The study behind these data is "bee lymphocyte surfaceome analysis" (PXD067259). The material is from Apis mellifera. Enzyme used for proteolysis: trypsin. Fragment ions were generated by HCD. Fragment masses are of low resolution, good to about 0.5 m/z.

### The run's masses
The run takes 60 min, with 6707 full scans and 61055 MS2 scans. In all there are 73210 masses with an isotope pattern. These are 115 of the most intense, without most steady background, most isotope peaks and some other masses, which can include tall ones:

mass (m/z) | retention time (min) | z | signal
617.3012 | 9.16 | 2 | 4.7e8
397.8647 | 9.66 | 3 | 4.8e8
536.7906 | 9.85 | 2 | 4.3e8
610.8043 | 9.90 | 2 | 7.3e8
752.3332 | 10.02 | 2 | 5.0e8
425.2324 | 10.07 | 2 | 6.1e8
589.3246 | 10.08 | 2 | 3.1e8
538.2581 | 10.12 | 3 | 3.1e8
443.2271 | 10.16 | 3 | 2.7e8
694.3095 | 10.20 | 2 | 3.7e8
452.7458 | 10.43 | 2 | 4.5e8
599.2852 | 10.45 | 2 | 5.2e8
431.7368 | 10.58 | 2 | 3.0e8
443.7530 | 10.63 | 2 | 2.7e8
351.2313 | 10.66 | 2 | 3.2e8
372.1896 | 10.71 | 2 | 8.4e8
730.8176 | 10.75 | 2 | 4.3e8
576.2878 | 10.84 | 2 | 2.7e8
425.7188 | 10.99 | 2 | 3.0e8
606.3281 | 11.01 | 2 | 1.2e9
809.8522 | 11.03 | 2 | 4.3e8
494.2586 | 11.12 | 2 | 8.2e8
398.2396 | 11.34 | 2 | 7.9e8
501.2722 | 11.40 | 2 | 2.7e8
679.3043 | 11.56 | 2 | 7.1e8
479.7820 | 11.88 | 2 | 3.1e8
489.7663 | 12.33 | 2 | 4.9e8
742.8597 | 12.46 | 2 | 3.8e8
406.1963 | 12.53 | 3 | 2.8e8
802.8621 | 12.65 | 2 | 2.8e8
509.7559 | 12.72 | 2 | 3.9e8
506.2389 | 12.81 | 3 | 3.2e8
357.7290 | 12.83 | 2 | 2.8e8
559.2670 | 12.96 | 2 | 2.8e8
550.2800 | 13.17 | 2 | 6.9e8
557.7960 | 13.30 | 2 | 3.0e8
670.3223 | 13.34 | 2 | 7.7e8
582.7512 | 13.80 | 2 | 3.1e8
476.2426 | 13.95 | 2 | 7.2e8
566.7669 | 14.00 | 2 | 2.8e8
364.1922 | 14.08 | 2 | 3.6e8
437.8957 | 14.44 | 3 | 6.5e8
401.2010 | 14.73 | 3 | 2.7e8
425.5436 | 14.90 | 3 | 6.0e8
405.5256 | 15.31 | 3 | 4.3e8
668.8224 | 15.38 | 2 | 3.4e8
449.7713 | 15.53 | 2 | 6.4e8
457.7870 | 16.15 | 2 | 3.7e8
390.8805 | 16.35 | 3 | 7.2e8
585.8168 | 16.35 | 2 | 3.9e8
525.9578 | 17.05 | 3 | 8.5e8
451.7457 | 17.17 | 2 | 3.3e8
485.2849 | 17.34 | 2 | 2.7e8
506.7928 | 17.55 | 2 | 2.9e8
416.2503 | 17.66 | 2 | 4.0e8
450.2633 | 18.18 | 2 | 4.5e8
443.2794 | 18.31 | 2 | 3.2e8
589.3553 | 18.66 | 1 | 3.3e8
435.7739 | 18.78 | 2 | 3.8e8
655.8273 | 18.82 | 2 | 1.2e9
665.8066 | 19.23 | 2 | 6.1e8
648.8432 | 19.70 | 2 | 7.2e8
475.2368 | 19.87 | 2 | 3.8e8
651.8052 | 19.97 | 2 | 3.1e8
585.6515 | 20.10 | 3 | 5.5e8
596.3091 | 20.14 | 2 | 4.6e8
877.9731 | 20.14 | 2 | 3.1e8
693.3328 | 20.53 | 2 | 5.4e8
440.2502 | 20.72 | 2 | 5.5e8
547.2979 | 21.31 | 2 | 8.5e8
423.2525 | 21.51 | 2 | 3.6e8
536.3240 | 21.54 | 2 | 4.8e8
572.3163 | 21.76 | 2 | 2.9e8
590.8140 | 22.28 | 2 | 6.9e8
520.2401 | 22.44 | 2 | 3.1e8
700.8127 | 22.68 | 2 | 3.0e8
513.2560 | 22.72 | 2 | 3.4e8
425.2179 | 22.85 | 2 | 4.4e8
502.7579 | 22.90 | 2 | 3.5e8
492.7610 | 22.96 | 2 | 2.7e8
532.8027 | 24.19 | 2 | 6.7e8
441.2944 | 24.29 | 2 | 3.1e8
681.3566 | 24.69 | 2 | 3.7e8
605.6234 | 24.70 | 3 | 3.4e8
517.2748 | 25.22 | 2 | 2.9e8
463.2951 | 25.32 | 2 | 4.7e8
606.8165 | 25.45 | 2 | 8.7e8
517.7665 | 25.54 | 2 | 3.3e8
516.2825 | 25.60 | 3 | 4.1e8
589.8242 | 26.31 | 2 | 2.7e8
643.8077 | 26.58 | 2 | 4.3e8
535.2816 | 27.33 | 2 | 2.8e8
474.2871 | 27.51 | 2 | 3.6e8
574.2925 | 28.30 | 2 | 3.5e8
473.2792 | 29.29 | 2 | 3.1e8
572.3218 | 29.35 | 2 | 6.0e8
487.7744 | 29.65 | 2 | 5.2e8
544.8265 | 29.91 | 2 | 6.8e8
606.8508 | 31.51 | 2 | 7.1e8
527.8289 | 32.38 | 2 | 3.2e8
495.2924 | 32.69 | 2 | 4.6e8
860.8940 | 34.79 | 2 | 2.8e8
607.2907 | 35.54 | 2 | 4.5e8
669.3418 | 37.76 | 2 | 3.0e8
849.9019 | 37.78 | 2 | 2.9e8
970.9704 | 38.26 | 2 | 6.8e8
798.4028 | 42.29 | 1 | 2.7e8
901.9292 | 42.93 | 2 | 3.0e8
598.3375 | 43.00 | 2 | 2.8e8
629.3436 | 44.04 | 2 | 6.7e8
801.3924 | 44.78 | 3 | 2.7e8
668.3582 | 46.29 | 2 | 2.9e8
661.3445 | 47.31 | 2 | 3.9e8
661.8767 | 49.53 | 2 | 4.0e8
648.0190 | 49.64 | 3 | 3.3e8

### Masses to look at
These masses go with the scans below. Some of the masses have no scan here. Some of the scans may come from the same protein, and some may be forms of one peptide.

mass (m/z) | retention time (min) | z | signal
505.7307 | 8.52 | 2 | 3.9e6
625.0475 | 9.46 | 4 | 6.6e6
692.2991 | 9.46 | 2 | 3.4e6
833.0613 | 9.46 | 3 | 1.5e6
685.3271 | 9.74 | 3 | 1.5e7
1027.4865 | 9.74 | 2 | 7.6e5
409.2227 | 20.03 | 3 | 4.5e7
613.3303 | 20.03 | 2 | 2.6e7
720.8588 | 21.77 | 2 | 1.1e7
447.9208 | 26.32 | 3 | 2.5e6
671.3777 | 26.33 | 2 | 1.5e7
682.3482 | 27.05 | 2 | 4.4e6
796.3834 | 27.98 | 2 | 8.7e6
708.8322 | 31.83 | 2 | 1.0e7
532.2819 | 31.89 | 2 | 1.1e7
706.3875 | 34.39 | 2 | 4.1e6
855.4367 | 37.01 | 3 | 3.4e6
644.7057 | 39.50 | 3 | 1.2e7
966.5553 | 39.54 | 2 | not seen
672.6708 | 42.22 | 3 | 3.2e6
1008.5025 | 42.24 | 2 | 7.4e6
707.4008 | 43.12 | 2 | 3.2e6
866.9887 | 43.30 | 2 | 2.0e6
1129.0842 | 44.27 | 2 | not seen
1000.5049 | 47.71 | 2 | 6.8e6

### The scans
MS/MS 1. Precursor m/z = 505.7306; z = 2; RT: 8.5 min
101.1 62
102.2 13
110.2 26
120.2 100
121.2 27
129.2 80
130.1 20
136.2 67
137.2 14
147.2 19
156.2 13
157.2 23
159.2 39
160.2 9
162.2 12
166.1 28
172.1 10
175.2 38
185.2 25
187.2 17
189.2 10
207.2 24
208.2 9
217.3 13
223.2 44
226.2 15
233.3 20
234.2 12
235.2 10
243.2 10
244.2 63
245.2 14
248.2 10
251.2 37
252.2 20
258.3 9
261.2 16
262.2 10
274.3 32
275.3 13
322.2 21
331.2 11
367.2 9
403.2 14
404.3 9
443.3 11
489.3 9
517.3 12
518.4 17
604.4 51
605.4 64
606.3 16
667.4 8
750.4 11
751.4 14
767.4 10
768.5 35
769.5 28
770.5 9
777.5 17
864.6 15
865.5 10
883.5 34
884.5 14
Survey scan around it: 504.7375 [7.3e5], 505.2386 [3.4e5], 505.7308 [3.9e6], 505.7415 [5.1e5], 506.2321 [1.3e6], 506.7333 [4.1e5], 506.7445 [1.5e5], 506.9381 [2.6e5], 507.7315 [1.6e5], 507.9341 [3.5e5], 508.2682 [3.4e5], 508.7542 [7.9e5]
Peak labels:
ion	m/z
y1	175.2
y2	274.3
y3	403.2
y4	517.3
y5	604.4
y6	767.4
b2	129.2
b3	244.2
y1-H2O	157.2
y6-NH3	750.4
b3-H2O	226.2
a2	101.1
immonium Y	136.2
Best hit: GADYSNEVR - near certain
From: Synaptic vesicle membrane protein VAT-1 homolog-like isoform X1 (409207, A0A7M7H0J4)

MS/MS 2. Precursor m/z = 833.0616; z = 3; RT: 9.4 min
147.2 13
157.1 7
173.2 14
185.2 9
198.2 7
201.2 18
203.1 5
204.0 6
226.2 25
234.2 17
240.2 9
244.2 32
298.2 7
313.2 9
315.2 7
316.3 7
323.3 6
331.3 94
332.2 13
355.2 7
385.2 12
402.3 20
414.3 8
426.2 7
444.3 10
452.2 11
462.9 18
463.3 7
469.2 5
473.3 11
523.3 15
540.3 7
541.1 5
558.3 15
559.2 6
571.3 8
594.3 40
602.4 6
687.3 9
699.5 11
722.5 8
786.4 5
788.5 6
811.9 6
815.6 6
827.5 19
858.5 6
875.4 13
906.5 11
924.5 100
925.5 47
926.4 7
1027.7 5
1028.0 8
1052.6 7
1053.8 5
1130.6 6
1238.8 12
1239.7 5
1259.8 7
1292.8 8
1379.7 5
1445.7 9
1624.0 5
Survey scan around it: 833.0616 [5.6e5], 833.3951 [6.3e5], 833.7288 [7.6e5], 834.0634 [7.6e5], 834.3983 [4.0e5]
Peak labels:
ion	m/z
y1	147.2
y2	234.2
y3	331.3
y4	402.3
y5	473.3
y6	602.4
y8	827.5
y8^2	414.3
y9	924.5
y9^2	462.9
y10	1052.6
y12	1238.8
y16^2	811.9
y20^2	1027.7
b2	201.2
b3	316.3
b4	444.3
b5	558.3
b6	687.3
b7	788.5
b8	875.4
b11	1130.6
b12	1259.8
b14	1445.7
b20^3	699.5
y3-H2O	313.2
b3-H2O	298.2
b4-H2O	426.2
b5-H2O	540.3
b8-NH3	858.5
a2	173.2
b5 iso1	559.2
y9 iso1	925.5
y10 iso1	1053.8
y12 iso1	1239.7
Best hit: AEDKNETSPSAEGEKPPQEAAPSK - near certain
From: Synaptic vesicle membrane protein VAT-1 homolog-like isoform X1 (409207, A0A7M7H0J4)

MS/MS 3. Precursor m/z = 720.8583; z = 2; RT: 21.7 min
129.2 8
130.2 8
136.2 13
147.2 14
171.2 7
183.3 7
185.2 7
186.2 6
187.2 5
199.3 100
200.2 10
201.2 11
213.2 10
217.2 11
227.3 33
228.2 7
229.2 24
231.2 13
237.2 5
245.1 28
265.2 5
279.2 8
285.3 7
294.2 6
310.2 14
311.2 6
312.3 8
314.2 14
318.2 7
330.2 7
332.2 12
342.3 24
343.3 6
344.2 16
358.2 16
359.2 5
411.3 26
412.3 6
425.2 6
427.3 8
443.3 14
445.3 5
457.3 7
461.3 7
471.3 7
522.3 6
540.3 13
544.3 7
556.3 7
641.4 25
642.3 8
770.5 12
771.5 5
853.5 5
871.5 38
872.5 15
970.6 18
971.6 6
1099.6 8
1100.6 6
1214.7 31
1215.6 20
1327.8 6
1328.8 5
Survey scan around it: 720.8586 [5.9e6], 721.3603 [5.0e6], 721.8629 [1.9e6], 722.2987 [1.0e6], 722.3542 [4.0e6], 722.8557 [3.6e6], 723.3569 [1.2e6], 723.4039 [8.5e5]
Peak labels:
ion	m/z
y1	147.2
y2	310.2
y3	411.3
y4	540.3
y5	641.4
y6	770.5
y7	871.5
y8	970.6
y9	1099.6
y10	1214.7
y11	1327.8
b2	227.3
b3	342.3
b4	471.3
y1-H2O	129.2
y4-H2O	522.3
y7-H2O	853.5
y7-H2O^2	427.3
a2	199.3
a3	314.2
a4	443.3
immonium Y	136.2
y3 iso1	412.3
y5 iso1	642.3
y6 iso1	771.5
y7 iso1	872.5
y8 iso1	971.6
y9 iso1	1100.6
y10 iso1	1215.6
y11 iso1	1328.8
Best hit: ILDEVTETETYK - near certain
From: Endoplasmic reticulum junction formation protein lunapark (410702, A0A7M7R4X6)

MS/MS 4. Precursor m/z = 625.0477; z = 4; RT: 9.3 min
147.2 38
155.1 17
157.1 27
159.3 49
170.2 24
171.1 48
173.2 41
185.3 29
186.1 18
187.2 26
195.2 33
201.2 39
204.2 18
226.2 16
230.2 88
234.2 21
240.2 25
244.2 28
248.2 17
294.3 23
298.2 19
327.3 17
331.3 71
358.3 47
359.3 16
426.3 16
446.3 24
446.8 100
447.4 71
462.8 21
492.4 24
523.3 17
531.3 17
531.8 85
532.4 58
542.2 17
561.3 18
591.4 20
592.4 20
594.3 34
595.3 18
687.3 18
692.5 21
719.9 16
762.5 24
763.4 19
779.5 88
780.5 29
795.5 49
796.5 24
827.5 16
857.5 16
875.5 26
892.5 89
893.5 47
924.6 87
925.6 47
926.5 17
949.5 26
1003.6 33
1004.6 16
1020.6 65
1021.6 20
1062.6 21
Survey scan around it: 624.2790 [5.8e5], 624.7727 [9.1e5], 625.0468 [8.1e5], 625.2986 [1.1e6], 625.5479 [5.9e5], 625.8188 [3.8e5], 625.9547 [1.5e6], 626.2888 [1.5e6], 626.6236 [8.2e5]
The same neutral mass as scan 2, in a different charge state and at about the same time. The peaks in common include scan 2's b6, b8, y1, y2, y3, y8, y9 and y9^2.
Peak labels:
ion	m/z
y1	147.2
y2	234.2
y3	331.3
y8	827.5
y9	924.6
y9^2	462.8
y11^2	591.4
y14^2	719.9
b2	201.2
b6	687.3
b8	875.5
b3-H2O	298.2
b4-H2O	426.3
b8-H2O	857.5
a2	173.2
y9 iso1	925.6
Best hit: AEDKNETSPSAEGEKPPQEAAPSK - very likely
From: Synaptic vesicle membrane protein VAT-1 homolog-like isoform X1 (409207, A0A7M7H0J4)

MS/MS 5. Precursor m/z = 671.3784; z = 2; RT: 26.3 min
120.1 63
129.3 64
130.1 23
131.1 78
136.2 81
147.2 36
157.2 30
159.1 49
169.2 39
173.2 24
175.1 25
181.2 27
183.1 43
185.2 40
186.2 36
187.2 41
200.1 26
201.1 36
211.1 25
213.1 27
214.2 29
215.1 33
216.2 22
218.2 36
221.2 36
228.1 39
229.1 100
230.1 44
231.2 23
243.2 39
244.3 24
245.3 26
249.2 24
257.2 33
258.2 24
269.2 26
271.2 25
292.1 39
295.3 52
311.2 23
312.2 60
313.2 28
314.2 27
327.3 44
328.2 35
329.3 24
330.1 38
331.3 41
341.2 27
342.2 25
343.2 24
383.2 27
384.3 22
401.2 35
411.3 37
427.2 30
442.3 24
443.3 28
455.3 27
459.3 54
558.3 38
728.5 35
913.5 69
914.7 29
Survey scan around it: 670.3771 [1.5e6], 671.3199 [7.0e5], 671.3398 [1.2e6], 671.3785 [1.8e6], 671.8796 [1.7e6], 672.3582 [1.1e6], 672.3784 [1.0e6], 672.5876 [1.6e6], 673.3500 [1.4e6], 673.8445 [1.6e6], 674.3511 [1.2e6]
Peak labels:
ion	m/z
y1	147.2
y2	218.2
y3	331.3
y4	459.3
y5	558.3
y7	728.5
y9	913.5
b2	159.1
b5	330.1
y2-H2O	200.1
y4-NH3	442.3
a2	131.1
y9 iso1	914.7
Best hit: SAGGGVGQAVVQLAK - near certain
From: Synaptic vesicle membrane protein VAT-1 homolog-like isoform X1 (409207, A0A7M7H0J4)

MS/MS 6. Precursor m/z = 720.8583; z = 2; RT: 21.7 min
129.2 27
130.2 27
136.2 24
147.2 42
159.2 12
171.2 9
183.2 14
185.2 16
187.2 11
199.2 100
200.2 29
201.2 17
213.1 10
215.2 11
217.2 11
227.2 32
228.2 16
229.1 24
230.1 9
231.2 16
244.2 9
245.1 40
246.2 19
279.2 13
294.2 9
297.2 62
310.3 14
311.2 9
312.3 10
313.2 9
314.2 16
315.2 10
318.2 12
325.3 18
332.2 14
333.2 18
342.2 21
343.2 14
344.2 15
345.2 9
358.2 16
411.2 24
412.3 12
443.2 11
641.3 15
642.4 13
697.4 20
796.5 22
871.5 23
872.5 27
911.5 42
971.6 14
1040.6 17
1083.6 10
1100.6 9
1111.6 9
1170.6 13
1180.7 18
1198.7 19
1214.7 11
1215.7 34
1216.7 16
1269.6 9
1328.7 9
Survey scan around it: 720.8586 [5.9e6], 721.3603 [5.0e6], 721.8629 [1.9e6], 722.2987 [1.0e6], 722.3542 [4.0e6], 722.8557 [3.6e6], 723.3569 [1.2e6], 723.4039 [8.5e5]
Same precursor as scan 3 and at about the same time. Recurring here: that scan's b2, b3, y1, y2, y3, y5, y7 and y10.
Peak labels:
ion	m/z
y1	147.2
y2	310.3
y3	411.2
y5	641.3
y7	871.5
y10	1214.7
b2	227.2
b3	342.2
y1-H2O	129.2
a2	199.2
a3	314.2
a4	443.2
immonium Y	136.2
Best hit: ILDEVTETETYK - near certain
From: Endoplasmic reticulum junction formation protein lunapark (410702, A0A7M7R4X6)

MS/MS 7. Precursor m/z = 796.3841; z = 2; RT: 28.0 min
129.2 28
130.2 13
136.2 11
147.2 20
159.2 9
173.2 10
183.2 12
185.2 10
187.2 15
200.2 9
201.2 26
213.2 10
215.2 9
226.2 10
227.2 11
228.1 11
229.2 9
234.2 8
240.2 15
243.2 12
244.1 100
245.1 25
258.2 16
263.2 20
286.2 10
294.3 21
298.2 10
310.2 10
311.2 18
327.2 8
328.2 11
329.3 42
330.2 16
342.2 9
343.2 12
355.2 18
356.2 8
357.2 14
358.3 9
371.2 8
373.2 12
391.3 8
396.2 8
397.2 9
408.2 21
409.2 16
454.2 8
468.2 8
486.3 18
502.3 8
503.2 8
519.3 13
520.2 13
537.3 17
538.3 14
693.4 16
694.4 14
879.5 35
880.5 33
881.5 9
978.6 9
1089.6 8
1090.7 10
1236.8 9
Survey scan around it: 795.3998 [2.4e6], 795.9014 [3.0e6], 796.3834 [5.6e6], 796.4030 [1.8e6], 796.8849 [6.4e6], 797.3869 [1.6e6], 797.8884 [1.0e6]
Peak labels:
ion	m/z
y1	147.2
y2	294.3
y3	408.2
y4	537.3
y6	693.4
y8	879.5
y9	978.6
b3	244.1
b4	357.2
b5	486.3
y3-NH3	391.3
y4-H2O	519.3
y10-NH3	1089.6
b3-H2O	226.2
b5-H2O	468.2
a4	329.3
b2 or y1-H2O	129.2
Best hit: AGDIEQVGEGVENFK - near certain
From: Synaptic vesicle membrane protein VAT-1 homolog-like isoform X1 (409207, A0A7M7H0J4)

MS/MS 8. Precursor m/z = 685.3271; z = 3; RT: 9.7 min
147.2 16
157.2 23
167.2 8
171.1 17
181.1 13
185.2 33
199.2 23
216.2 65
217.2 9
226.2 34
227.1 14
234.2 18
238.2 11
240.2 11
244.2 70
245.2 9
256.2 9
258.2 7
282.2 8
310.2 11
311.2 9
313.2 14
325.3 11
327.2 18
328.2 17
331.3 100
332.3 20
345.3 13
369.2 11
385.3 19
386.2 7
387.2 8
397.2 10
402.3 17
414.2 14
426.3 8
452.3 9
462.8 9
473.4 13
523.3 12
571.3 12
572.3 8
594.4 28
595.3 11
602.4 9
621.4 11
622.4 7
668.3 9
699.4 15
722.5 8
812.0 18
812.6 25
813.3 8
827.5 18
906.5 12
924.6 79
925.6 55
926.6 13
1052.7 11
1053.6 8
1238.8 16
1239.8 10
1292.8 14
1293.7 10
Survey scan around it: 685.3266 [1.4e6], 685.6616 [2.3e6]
Relative to scan 4, the neutral mass is about 443.20 Da lighter. Recurring here: scan 4's y1, y2, y3, y8 and y9. Shifted by that mass: that scan's b6 to 244.2 (b2 here).
Peak labels:
ion	m/z
y1	147.2
y2	234.2
y3	331.3
y4	402.3
y5	473.4
y6	602.4
y8	827.5
y9	924.6
y10	1052.7
y12	1238.8
y16^2	812.0
b2	244.2
b3	345.3
y3-H2O	313.2
y4-NH3	385.3
b2-H2O	226.2
b3-H2O	327.2
a2	216.2
b4-H2O or y8^2	414.2
y9 iso1	925.6
y10 iso1	1053.6
y12 iso1	1239.8
Best hit: NETSPSAEGEKPPQEAAPSK - near certain
From: Synaptic vesicle membrane protein VAT-1 homolog-like isoform X1 (409207, A0A7M7H0J4)

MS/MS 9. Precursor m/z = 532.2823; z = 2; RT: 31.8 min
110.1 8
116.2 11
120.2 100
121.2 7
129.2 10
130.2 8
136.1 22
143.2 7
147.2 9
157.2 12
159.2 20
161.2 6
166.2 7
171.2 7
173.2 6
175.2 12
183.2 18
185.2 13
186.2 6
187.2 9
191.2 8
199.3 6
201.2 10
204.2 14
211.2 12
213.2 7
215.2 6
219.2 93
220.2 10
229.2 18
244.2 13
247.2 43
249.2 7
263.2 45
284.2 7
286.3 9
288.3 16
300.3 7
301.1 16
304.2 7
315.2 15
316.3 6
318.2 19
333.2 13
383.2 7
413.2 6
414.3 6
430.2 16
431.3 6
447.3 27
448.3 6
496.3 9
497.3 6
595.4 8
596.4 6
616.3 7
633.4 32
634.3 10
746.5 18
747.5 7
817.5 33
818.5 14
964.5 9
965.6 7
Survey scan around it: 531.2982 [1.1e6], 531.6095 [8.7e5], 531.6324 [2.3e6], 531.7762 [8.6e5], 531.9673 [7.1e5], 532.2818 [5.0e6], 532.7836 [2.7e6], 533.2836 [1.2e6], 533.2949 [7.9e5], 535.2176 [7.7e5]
Peak labels:
ion	m/z
y1	147.2
y2	204.2
y3	333.2
y4	447.3
y5	633.4
y6	746.5
y7	817.5
y8	964.5
b2	247.2
b3	318.2
b4	431.3
y1-H2O	129.2
y2-NH3	187.2
y3-H2O	315.2
y4-NH3	430.2
y4-H2O^2	215.2
y5-NH3	616.3
b2-H2O	229.2
b3-H2O	300.3
b4-H2O	413.2
a2	219.2
immonium F	120.2
immonium W	159.2
y4 iso1	448.3
y5 iso1	634.3
y6 iso1	747.5
y7 iso1	818.5
y8 iso1	965.6
Best hit: VFALWNEGK - near certain
From: Synaptic vesicle membrane protein VAT-1 homolog-like isoform X1 (409207, A0A7M7H0J4)

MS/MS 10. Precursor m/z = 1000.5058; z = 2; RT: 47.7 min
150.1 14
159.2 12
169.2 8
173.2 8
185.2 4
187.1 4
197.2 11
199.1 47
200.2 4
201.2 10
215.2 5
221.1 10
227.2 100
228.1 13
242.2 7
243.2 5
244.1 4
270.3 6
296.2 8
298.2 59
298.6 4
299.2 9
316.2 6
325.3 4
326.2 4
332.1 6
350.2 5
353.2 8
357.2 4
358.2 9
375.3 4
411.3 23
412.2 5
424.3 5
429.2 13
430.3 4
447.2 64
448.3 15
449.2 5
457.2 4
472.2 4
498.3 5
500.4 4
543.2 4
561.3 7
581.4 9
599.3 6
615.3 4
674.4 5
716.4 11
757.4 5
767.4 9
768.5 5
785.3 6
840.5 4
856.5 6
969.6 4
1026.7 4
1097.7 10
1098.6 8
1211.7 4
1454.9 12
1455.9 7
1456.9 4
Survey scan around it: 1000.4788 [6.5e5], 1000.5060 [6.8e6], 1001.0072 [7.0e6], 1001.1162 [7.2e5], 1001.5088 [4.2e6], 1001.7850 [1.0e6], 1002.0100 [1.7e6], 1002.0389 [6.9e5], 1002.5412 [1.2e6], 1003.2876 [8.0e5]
Peak labels:
ion	m/z
y1	150.1
y2	221.1
y3	350.2
y4	447.2
b2	242.2
b8	840.5
b9	1026.7
b10	1097.7
b13	1454.9
y3-H2O	332.1
y4-H2O	429.2
immonium W	159.2
y4-H2O iso1	430.3
y4 iso1	448.3
b10 iso1	1098.6
b13 iso1	1455.9
Best hit: IKPVVDSTWALEDVPEAM - near certain
From: Synaptic vesicle membrane protein VAT-1 homolog-like isoform X1 (409207, A0A7M7H0J4)

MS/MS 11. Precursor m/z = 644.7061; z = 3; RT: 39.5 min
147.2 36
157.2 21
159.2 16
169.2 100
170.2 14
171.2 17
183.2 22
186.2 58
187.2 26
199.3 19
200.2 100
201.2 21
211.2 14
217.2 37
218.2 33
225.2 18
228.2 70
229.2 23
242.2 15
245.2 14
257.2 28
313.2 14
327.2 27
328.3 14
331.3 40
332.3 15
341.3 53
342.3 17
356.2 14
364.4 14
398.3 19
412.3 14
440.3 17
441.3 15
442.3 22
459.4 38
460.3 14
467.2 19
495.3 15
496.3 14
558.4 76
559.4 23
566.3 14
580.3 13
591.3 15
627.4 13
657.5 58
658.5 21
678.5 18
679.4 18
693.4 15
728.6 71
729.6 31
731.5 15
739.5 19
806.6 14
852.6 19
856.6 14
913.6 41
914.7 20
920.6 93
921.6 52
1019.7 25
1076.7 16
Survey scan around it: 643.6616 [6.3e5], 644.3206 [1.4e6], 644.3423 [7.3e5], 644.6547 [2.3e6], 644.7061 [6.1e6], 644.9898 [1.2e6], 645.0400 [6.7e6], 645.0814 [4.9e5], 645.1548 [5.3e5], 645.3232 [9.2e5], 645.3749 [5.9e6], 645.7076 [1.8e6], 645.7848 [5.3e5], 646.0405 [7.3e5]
Compared with scan 5, the neutral mass is about 590.35 Da heavier. Shared peaks include scan 5's y1, y2, y3, y4, y5, y7 and y9. Shifted by that mass: that scan's b5 to 920.6 (b10 here).
Peak labels:
ion	m/z
y1	147.2
y2	218.2
y3	331.3
y4	459.4
y5	558.4
y6	657.5
y7	728.6
y8	856.6
y9	913.6
b2	228.2
b3	341.3
b5	591.3
b6	678.5
b8	806.6
b10	920.6
b11	1019.7
b12	1076.7
b2-NH3	211.2
a2 or y2-H2O	200.2
a3 or y3-H2O	313.2
y4 iso1	460.3
y5 iso1	559.4
y6 iso1	658.5
y7 iso1	729.6
y9 iso1	914.7
b10 iso1	921.6
Best hit: NLLLHSAGGGVGQAVVQLAK - near certain
From: Synaptic vesicle membrane protein VAT-1 homolog-like isoform X1 (409207, A0A7M7H0J4)

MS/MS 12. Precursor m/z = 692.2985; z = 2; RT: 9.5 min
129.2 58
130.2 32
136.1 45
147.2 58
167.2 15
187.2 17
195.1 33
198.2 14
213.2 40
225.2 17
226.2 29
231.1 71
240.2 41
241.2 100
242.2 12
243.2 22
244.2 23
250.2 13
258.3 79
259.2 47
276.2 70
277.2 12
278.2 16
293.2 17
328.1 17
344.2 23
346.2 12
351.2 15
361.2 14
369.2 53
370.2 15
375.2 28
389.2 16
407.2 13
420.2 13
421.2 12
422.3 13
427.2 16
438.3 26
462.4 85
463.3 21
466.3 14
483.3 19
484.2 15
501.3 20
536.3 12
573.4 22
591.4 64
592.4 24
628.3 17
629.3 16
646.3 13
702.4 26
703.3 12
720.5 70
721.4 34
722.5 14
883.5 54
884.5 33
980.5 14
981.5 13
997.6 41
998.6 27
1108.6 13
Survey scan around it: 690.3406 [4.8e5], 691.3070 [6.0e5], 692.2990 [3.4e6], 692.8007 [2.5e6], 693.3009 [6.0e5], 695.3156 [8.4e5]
Peak labels:
ion	m/z
y1	147.2
y2	276.2
y3	375.2
y4	462.4
y5	591.4
y6	720.5
y7	883.5
y8	997.6
b4	501.3
y1-H2O	129.2
y2-H2O	258.3
y5-H2O	573.4
y6-H2O	702.4
y8-NH3	980.5
b2-H2O	241.2
b3-H2O	369.2
b4-H2O	483.3
b5-H2O	646.3
a2	231.1
b9 or y9-NH3	1108.6
immonium Y	136.1
y4 iso1	463.3
y5 iso1	592.4
y6-H2O iso1	703.3
y6 iso1	721.4
y7 iso1	884.5
y8 iso1	998.6
Best hit: EEQNYEESVEK - near certain
From: Endoplasmic reticulum junction formation protein lunapark (410702, A0A7M7R4X6)

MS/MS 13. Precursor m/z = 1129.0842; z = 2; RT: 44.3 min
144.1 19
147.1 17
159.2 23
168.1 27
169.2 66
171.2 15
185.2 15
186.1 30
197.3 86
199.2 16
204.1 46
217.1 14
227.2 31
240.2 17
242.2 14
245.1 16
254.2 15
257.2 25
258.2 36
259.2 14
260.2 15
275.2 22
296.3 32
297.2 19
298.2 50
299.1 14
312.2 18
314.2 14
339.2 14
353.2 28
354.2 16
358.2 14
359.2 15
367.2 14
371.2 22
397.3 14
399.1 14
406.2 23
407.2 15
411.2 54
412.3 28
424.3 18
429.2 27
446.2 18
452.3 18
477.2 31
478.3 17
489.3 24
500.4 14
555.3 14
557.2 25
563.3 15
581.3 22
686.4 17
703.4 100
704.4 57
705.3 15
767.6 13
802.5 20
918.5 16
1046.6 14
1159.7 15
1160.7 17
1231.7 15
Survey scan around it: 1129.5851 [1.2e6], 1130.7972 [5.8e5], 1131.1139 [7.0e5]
Peak labels:
ion	m/z
y1	147.1
y2	275.2
y3	406.2
y4	477.2
y6	703.4
y7	802.5
y9	1046.6
y10	1159.7
b2	242.2
b3	339.2
y2-H2O	257.2
y2-NH3	258.2
y6-NH3	686.4
immonium W	159.2
y6 iso1	704.4
Best hit: IKPVVDSTWALEDVPEAMQK selected as M+1 - near certain
From: Synaptic vesicle membrane protein VAT-1 homolog-like isoform X1 (409207, A0A7M7H0J4)

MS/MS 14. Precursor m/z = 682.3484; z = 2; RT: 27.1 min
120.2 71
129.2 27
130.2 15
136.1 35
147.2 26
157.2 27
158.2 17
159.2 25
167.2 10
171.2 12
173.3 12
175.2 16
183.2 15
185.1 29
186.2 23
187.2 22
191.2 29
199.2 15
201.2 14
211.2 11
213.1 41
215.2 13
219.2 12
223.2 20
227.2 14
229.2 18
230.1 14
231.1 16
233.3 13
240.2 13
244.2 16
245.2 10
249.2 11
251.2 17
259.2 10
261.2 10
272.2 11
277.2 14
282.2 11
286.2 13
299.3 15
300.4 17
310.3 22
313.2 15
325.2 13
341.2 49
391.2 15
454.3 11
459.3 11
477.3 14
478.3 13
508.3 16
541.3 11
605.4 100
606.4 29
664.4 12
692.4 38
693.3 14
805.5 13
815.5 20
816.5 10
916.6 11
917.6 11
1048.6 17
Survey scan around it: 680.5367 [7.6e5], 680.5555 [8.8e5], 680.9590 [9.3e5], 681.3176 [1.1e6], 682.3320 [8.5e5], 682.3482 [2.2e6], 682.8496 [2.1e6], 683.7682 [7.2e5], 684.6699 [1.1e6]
Peak labels:
ion	m/z
y1	147.2
y2	310.3
y4	508.3
y5	605.4
y6	692.4
y7	805.5
y9	1048.6
b2	219.2
y8-NH3	916.6
b2-H2O	201.2
b5-H2O	541.3
a2	191.2
immonium Y	136.1
y5 iso1	606.4
y6 iso1	693.3
Best hit: FAPDQLSPPTYK - near certain
From: Endoplasmic reticulum junction formation protein lunapark (410702, A0A7M7R4X6)

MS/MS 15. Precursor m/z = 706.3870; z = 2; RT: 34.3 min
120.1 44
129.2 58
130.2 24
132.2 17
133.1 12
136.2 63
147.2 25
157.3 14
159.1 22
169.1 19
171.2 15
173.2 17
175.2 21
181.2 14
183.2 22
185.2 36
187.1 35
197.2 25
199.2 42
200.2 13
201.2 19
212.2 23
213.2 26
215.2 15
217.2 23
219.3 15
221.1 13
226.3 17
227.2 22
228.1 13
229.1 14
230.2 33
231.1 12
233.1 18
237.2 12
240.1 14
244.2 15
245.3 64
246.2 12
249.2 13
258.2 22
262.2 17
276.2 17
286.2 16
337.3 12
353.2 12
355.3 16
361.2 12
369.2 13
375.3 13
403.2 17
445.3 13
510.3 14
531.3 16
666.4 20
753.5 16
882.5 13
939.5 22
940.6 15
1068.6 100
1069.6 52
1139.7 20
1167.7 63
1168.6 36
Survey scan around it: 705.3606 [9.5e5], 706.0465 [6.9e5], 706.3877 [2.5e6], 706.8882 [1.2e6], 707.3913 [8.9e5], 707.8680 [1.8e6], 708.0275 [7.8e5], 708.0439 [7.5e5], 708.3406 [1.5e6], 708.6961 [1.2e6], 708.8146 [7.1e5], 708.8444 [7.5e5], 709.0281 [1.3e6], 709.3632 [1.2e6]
Peak labels:
ion	m/z
y1	132.2
y2	245.3
b2	226.3
b3	355.3
b6	666.4
b7	753.5
b8	882.5
b9	939.5
b10	1068.6
b11	1167.7
y2-H2O	227.2
b3-H2O	337.3
b9 iso1	940.6
b10 iso1	1069.6
b11 iso1	1168.6
Best hit: KPEPTLSEGEVLI - near certain
From: Synaptic vesicle membrane protein VAT-1 homolog-like isoform X1 (409207, A0A7M7H0J4)

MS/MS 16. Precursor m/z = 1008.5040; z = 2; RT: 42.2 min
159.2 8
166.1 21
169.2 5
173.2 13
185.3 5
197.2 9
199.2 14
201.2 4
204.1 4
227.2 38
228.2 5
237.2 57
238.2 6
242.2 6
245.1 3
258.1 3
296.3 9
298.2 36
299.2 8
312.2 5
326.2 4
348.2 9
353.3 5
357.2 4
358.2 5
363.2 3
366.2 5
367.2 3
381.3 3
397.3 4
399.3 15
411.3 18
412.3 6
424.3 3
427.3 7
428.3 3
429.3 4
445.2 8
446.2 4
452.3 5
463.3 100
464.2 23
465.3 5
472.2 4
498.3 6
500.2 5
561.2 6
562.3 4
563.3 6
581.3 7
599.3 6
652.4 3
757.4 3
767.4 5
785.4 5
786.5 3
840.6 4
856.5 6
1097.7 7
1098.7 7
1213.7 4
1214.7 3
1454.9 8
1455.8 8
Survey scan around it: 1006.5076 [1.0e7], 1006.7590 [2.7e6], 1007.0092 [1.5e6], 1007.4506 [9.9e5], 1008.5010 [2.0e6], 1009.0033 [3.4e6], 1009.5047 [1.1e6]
Against scan 10, the neutral mass is about 16.00 Da heavier. The peaks in common include that scan's b2, b8, b10 and b13. Shifted by that mass: that scan's y1 to 166.1, y2 to 237.2, y3 to 366.2, y4 to 463.3.
Peak labels:
ion	m/z
y1	166.1
y2	237.2
y3	366.2
y4	463.3
y5	562.3
b2	242.2
b6	652.4
b8	840.6
b10	1097.7
b13	1454.9
y3-H2O	348.2
y4-H2O	445.2
immonium W	159.2
y4 iso1	464.2
b13 iso1	1455.8
Best hit: IKPVVDSTWALEDVPEAM(ox) - near certain
From: Synaptic vesicle membrane protein VAT-1 homolog-like isoform X1 (409207, A0A7M7H0J4)

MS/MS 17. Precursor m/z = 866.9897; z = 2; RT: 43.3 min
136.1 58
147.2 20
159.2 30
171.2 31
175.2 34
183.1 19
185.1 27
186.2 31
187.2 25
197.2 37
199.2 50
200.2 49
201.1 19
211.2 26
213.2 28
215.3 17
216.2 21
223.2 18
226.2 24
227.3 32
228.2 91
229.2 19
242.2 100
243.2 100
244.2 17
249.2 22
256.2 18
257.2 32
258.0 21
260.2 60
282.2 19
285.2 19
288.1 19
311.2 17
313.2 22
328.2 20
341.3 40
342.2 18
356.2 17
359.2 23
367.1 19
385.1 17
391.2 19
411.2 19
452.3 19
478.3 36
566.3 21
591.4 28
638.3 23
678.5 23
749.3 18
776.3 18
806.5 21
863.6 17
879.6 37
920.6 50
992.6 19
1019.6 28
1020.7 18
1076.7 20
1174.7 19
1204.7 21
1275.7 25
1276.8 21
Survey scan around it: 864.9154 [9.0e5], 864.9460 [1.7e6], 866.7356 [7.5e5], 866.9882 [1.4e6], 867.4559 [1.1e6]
Compared with scan 11, this peptide measures about 199.13 Da lighter. Shared peaks include scan 11's b2, b3, b5, b6, b8, b10, b11 and b12. Moved by the same mass: that scan's y4 to 260.2 (y2 here), y5 to 359.2 (y3 here).
Peak labels:
ion	m/z
y2	260.2
y3	359.2
b2	228.2
b3	341.3
b5	591.4
b6	678.5
b7	749.3
b8	806.5
b9	863.6
b10	920.6
b11	1019.6
b12	1076.7
b13	1204.7
b14	1275.7
y2-H2O	242.2
b2-NH3	211.2
a3	313.2
b11 iso1	1020.7
b14 iso1	1276.8
Best hit: NLLLHSAGGGVGQAVVQL - near certain
From: Synaptic vesicle membrane protein VAT-1 homolog-like isoform X1 (409207, A0A7M7H0J4)

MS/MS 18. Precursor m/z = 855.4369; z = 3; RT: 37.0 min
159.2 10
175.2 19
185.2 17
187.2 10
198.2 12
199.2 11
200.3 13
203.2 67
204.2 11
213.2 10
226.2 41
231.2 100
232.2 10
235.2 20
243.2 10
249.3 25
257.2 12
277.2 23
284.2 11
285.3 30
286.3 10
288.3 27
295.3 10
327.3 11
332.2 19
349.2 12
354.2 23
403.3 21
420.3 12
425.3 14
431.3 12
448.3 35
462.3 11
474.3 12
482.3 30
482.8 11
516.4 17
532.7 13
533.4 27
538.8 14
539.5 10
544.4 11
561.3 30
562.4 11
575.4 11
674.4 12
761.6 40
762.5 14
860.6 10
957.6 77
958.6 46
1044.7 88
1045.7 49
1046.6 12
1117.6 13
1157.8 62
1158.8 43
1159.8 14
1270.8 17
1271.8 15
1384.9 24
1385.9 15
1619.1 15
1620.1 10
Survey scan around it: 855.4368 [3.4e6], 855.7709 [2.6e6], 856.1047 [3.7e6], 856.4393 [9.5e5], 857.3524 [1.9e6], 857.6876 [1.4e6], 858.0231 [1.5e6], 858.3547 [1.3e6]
Peak labels:
ion	m/z
y1	175.2
y2	288.3
y4	474.3
y5	561.3
y6	674.4
y8	860.6
y9	957.6
y10	1044.7
y11	1157.8
y12	1270.8
y13	1384.9
y15	1619.1
b2	231.2
b3	332.2
y5-NH3	544.4
b2-H2O	213.2
a2	203.2
y7 or y14^2	761.6
y5 iso1	562.4
y9 iso1	958.6
y10 iso1	1045.7
y11 iso1	1158.8
y12 iso1	1271.8
y13 iso1	1385.9
y15 iso1	1620.1
Best hit: TETPQQSSSPHNIISPVSLSGELR - near certain
From: Endoplasmic reticulum junction formation protein lunapark (410702, A0A7M7R4X6)

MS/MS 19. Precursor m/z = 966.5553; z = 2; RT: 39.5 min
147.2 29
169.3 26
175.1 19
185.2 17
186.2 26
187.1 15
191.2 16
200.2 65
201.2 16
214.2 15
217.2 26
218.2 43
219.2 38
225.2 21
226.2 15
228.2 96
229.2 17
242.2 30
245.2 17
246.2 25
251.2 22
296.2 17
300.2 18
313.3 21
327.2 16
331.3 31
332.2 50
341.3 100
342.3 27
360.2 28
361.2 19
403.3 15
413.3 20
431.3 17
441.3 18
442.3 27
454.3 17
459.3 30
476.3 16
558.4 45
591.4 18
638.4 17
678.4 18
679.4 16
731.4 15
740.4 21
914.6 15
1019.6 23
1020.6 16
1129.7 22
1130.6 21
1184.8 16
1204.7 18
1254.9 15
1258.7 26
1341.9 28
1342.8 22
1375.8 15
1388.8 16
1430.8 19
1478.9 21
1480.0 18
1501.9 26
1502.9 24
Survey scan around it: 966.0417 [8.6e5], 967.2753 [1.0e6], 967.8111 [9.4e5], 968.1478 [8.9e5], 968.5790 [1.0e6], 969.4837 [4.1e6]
Same neutral mass as scan 11, at another charge and at about the same time. Shared peaks include that scan's b5, b6, b11, y1, y2, y3, y4 and y5.
Peak labels:
ion	m/z
y1	147.2
y2	218.2
y3	331.3
y4	459.3
y5	558.4
y15	1341.9
y16	1478.9
b2	228.2
b3	341.3
b4	454.3
b5	591.4
b6	678.4
b11	1019.6
b13	1204.7
b14^2	638.4
y4-H2O	441.3
y4-NH3	442.3
b14-NH3	1258.7
a2	200.2
a3 or y3-H2O	313.3
b11 iso1	1020.6
y15 iso1	1342.8
y16 iso1	1480.0
Best hit: NLLLHSAGGGVGQAVVQLAK - near certain
From: Synaptic vesicle membrane protein VAT-1 homolog-like isoform X1 (409207, A0A7M7H0J4)

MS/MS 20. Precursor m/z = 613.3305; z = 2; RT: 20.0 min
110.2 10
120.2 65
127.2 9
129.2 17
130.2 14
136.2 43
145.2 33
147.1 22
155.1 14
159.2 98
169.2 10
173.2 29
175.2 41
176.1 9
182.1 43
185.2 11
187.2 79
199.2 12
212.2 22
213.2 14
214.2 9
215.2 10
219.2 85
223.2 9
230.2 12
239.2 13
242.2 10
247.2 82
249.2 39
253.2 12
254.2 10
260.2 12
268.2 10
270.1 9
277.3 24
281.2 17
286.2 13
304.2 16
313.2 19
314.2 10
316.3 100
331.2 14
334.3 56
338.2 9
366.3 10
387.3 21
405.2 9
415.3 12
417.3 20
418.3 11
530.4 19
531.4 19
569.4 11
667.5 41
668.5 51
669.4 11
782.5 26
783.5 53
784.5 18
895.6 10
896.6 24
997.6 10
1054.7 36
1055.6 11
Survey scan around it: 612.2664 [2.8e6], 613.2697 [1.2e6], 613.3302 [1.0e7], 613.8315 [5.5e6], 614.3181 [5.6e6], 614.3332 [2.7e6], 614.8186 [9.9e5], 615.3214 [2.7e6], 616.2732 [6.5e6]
Peak labels:
ion	m/z
y1	175.2
y2	304.2
y3	417.3
y4	530.4
y5	667.5
y5^2	334.3
y6	782.5
y7	895.6
b2	173.2
b3	230.2
b4	331.2
y2-H2O	286.2
b2-H2O	155.1
b3-H2O	212.2
b4-H2O	313.2
a2	145.2
immonium H	110.2
Best hit: ATGTIDHILER - near certain
From: Synaptic vesicle membrane protein VAT-1 homolog-like isoform X1 (409207, A0A7M7H0J4)

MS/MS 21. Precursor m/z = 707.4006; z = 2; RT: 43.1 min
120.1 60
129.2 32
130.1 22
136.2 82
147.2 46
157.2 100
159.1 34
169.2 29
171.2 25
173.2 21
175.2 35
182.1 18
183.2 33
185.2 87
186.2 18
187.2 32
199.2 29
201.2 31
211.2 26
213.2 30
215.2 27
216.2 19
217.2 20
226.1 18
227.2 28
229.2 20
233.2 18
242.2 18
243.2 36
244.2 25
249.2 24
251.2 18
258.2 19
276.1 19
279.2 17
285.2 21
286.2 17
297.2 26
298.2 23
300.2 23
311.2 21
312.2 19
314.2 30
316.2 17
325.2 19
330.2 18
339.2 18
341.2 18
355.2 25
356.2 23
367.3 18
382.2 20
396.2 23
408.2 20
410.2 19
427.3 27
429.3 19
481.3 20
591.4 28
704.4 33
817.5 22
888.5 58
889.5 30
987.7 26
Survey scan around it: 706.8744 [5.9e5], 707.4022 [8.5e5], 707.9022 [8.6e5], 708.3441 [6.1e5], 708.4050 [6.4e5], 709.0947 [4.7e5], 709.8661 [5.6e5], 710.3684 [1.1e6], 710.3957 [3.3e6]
Peak labels:
ion	m/z
y1	147.2
y2	276.1
y5	591.4
y6	704.4
y7	817.5
y8	888.5
y9	987.7
b2	185.2
b3	242.2
b4	356.2
b5	427.3
y1-H2O	129.2
y2-H2O	258.2
b4-NH3	339.2
b5-NH3	410.2
a2	157.2
y8 iso1	889.5
Best hit: AIGNAVAILTDVEK - near certain
From: DnaJ homolog subfamily B member 12 (413120, A0A7M7GNX4)

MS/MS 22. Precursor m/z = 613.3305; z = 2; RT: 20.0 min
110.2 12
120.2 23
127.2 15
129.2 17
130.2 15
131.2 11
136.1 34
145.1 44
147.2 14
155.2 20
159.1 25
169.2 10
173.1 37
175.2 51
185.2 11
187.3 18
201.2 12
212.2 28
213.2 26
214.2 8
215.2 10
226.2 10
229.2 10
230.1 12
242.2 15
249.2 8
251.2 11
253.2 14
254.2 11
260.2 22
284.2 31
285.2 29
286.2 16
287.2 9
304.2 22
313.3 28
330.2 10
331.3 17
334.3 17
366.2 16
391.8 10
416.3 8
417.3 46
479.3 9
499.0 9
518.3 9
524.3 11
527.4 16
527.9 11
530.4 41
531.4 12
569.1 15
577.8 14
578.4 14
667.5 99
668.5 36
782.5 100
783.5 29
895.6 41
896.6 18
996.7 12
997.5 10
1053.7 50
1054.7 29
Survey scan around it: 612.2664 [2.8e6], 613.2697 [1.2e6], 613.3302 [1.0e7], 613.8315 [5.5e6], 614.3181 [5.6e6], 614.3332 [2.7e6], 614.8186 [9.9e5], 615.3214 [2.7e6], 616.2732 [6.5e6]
The same precursor as scan 20 and at about the same time. The peaks in common include that scan's y1, y2, y3, y4, y5, y5^2, y6 and y7.
Peak labels:
ion	m/z
y1	175.2
y2	304.2
y3	417.3
y4	530.4
y5	667.5
y5^2	334.3
y6	782.5
y6^2	391.8
y7	895.6
y8	996.7
y8^2	499.0
y9	1053.7
y9^2	527.4
b2	173.1
b3	230.1
b4	331.3
b2-H2O	155.2
b3-H2O	212.2
b4-H2O	313.3
a2	145.1
immonium H	110.2
y4 iso1	531.4
y5 iso1	668.5
y6 iso1	783.5
y7 iso1	896.6
y8 iso1	997.5
y9 iso1	1054.7
Best hit: ATGTIDHILER - near certain
From: Synaptic vesicle membrane protein VAT-1 homolog-like isoform X1 (409207, A0A7M7H0J4)

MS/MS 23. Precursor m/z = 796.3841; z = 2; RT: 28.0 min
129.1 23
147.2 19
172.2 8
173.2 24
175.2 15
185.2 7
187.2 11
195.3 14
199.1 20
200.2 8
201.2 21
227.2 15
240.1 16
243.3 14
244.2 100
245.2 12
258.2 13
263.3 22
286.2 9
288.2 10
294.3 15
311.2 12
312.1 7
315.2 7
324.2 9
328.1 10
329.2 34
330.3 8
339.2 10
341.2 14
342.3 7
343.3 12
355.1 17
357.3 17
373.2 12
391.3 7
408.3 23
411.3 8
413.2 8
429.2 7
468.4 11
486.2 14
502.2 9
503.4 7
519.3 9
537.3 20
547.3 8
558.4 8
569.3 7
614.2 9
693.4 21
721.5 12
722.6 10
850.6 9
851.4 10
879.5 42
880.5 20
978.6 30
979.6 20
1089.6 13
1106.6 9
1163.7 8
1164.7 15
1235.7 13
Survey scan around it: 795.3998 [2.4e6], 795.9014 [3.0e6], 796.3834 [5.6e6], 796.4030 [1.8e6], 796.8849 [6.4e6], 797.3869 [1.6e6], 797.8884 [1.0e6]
The same precursor as scan 7 and at about the same time. The peaks in common include scan 7's b5, y1, y2, y3, y4, y6, y8 and y9.
Peak labels:
ion	m/z
y1	147.2
y2	294.3
y3	408.3
y4	537.3
y6	693.4
y8	879.5
y9	978.6
y10	1106.6
y11	1235.7
b2	129.1
b3	244.2
b4	357.3
b5	486.2
b6	614.2
y3-NH3	391.3
y10-NH3	1089.6
b4-H2O	339.2
a4	329.2
y8 iso1	880.5
y9 iso1	979.6
Best hit: AGDIEQVGEGVENFK - near certain
From: Synaptic vesicle membrane protein VAT-1 homolog-like isoform X1 (409207, A0A7M7H0J4)

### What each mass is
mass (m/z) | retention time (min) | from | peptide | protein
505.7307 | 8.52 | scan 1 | GADYSNEVR | Synaptic vesicle membrane protein VAT-1 homolog-like isoform X1 (A0A7M7H0J4)
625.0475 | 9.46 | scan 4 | AEDKNETSPSAEGEKPPQEAAPSK | Synaptic vesicle membrane protein VAT-1 homolog-like isoform X1 (A0A7M7H0J4)
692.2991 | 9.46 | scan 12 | EEQNYEESVEK | Endoplasmic reticulum junction formation protein lunapark (A0A7M7R4X6)
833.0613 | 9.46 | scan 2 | AEDKNETSPSAEGEKPPQEAAPSK | Synaptic vesicle membrane protein VAT-1 homolog-like isoform X1 (A0A7M7H0J4)
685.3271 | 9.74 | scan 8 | NETSPSAEGEKPPQEAAPSK | Synaptic vesicle membrane protein VAT-1 homolog-like isoform X1 (A0A7M7H0J4)
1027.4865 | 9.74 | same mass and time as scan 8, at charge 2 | NETSPSAEGEKPPQEAAPSK | Synaptic vesicle membrane protein VAT-1 homolog-like isoform X1 (A0A7M7H0J4)
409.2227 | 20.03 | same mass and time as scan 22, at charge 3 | ATGTIDHILER | Synaptic vesicle membrane protein VAT-1 homolog-like isoform X1 (A0A7M7H0J4)
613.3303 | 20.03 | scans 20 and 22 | ATGTIDHILER | Synaptic vesicle membrane protein VAT-1 homolog-like isoform X1 (A0A7M7H0J4)
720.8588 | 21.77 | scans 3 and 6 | ILDEVTETETYK | Endoplasmic reticulum junction formation protein lunapark (A0A7M7R4X6)
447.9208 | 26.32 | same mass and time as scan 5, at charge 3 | SAGGGVGQAVVQLAK | Synaptic vesicle membrane protein VAT-1 homolog-like isoform X1 (A0A7M7H0J4)
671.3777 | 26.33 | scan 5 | SAGGGVGQAVVQLAK | Synaptic vesicle membrane protein VAT-1 homolog-like isoform X1 (A0A7M7H0J4)
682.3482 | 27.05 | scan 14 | FAPDQLSPPTYK | Endoplasmic reticulum junction formation protein lunapark (A0A7M7R4X6)
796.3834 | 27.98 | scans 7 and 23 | AGDIEQVGEGVENFK | Synaptic vesicle membrane protein VAT-1 homolog-like isoform X1 (A0A7M7H0J4)
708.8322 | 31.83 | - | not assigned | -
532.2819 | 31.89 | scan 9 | VFALWNEGK | Synaptic vesicle membrane protein VAT-1 homolog-like isoform X1 (A0A7M7H0J4)
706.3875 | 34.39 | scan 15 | KPEPTLSEGEVLI | Synaptic vesicle membrane protein VAT-1 homolog-like isoform X1 (A0A7M7H0J4)
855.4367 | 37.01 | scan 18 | TETPQQSSSPHNIISPVSLSGELR | Endoplasmic reticulum junction formation protein lunapark (A0A7M7R4X6)
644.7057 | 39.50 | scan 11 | NLLLHSAGGGVGQAVVQLAK | Synaptic vesicle membrane protein VAT-1 homolog-like isoform X1 (A0A7M7H0J4)
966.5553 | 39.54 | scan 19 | NLLLHSAGGGVGQAVVQLAK | Synaptic vesicle membrane protein VAT-1 homolog-like isoform X1 (A0A7M7H0J4)
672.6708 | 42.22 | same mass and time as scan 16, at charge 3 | IKPVVDSTWALEDVPEAM(ox) | Synaptic vesicle membrane protein VAT-1 homolog-like isoform X1 (A0A7M7H0J4)
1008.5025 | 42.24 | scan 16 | IKPVVDSTWALEDVPEAM(ox) | Synaptic vesicle membrane protein VAT-1 homolog-like isoform X1 (A0A7M7H0J4)
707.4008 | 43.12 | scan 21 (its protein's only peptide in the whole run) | AIGNAVAILTDVEK | DnaJ homolog subfamily B member 12 (A0A7M7GNX4) (rests on one peptide)
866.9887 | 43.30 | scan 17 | NLLLHSAGGGVGQAVVQL | Synaptic vesicle membrane protein VAT-1 homolog-like isoform X1 (A0A7M7H0J4)
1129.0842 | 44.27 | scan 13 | IKPVVDSTWALEDVPEAMQK selected as M+1 | Synaptic vesicle membrane protein VAT-1 homolog-like isoform X1 (A0A7M7H0J4)
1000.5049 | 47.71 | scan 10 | IKPVVDSTWALEDVPEAM | Synaptic vesicle membrane protein VAT-1 homolog-like isoform X1 (A0A7M7H0J4)

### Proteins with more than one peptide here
- Scans 1, 2, 4, 5, 7, 8, 9, 10, 11, 13, 15, 16, 17, 19, 20, 22 and 23: 12 peptides of Synaptic vesicle membrane protein VAT-1 homolog-like isoform X1 (409207, A0A7M7H0J4). These scans cover residues 2-25, 84-96, 130-144, 206-225, 246-265 and 363-391 of its 471 residues.
- Scans 3, 6, 12, 14 and 18: 4 peptides of Endoplasmic reticulum junction formation protein lunapark (410702, A0A7M7R4X6). These scans cover residues 119-130, 139-150, 155-178 and 387-397 of its 405 residues.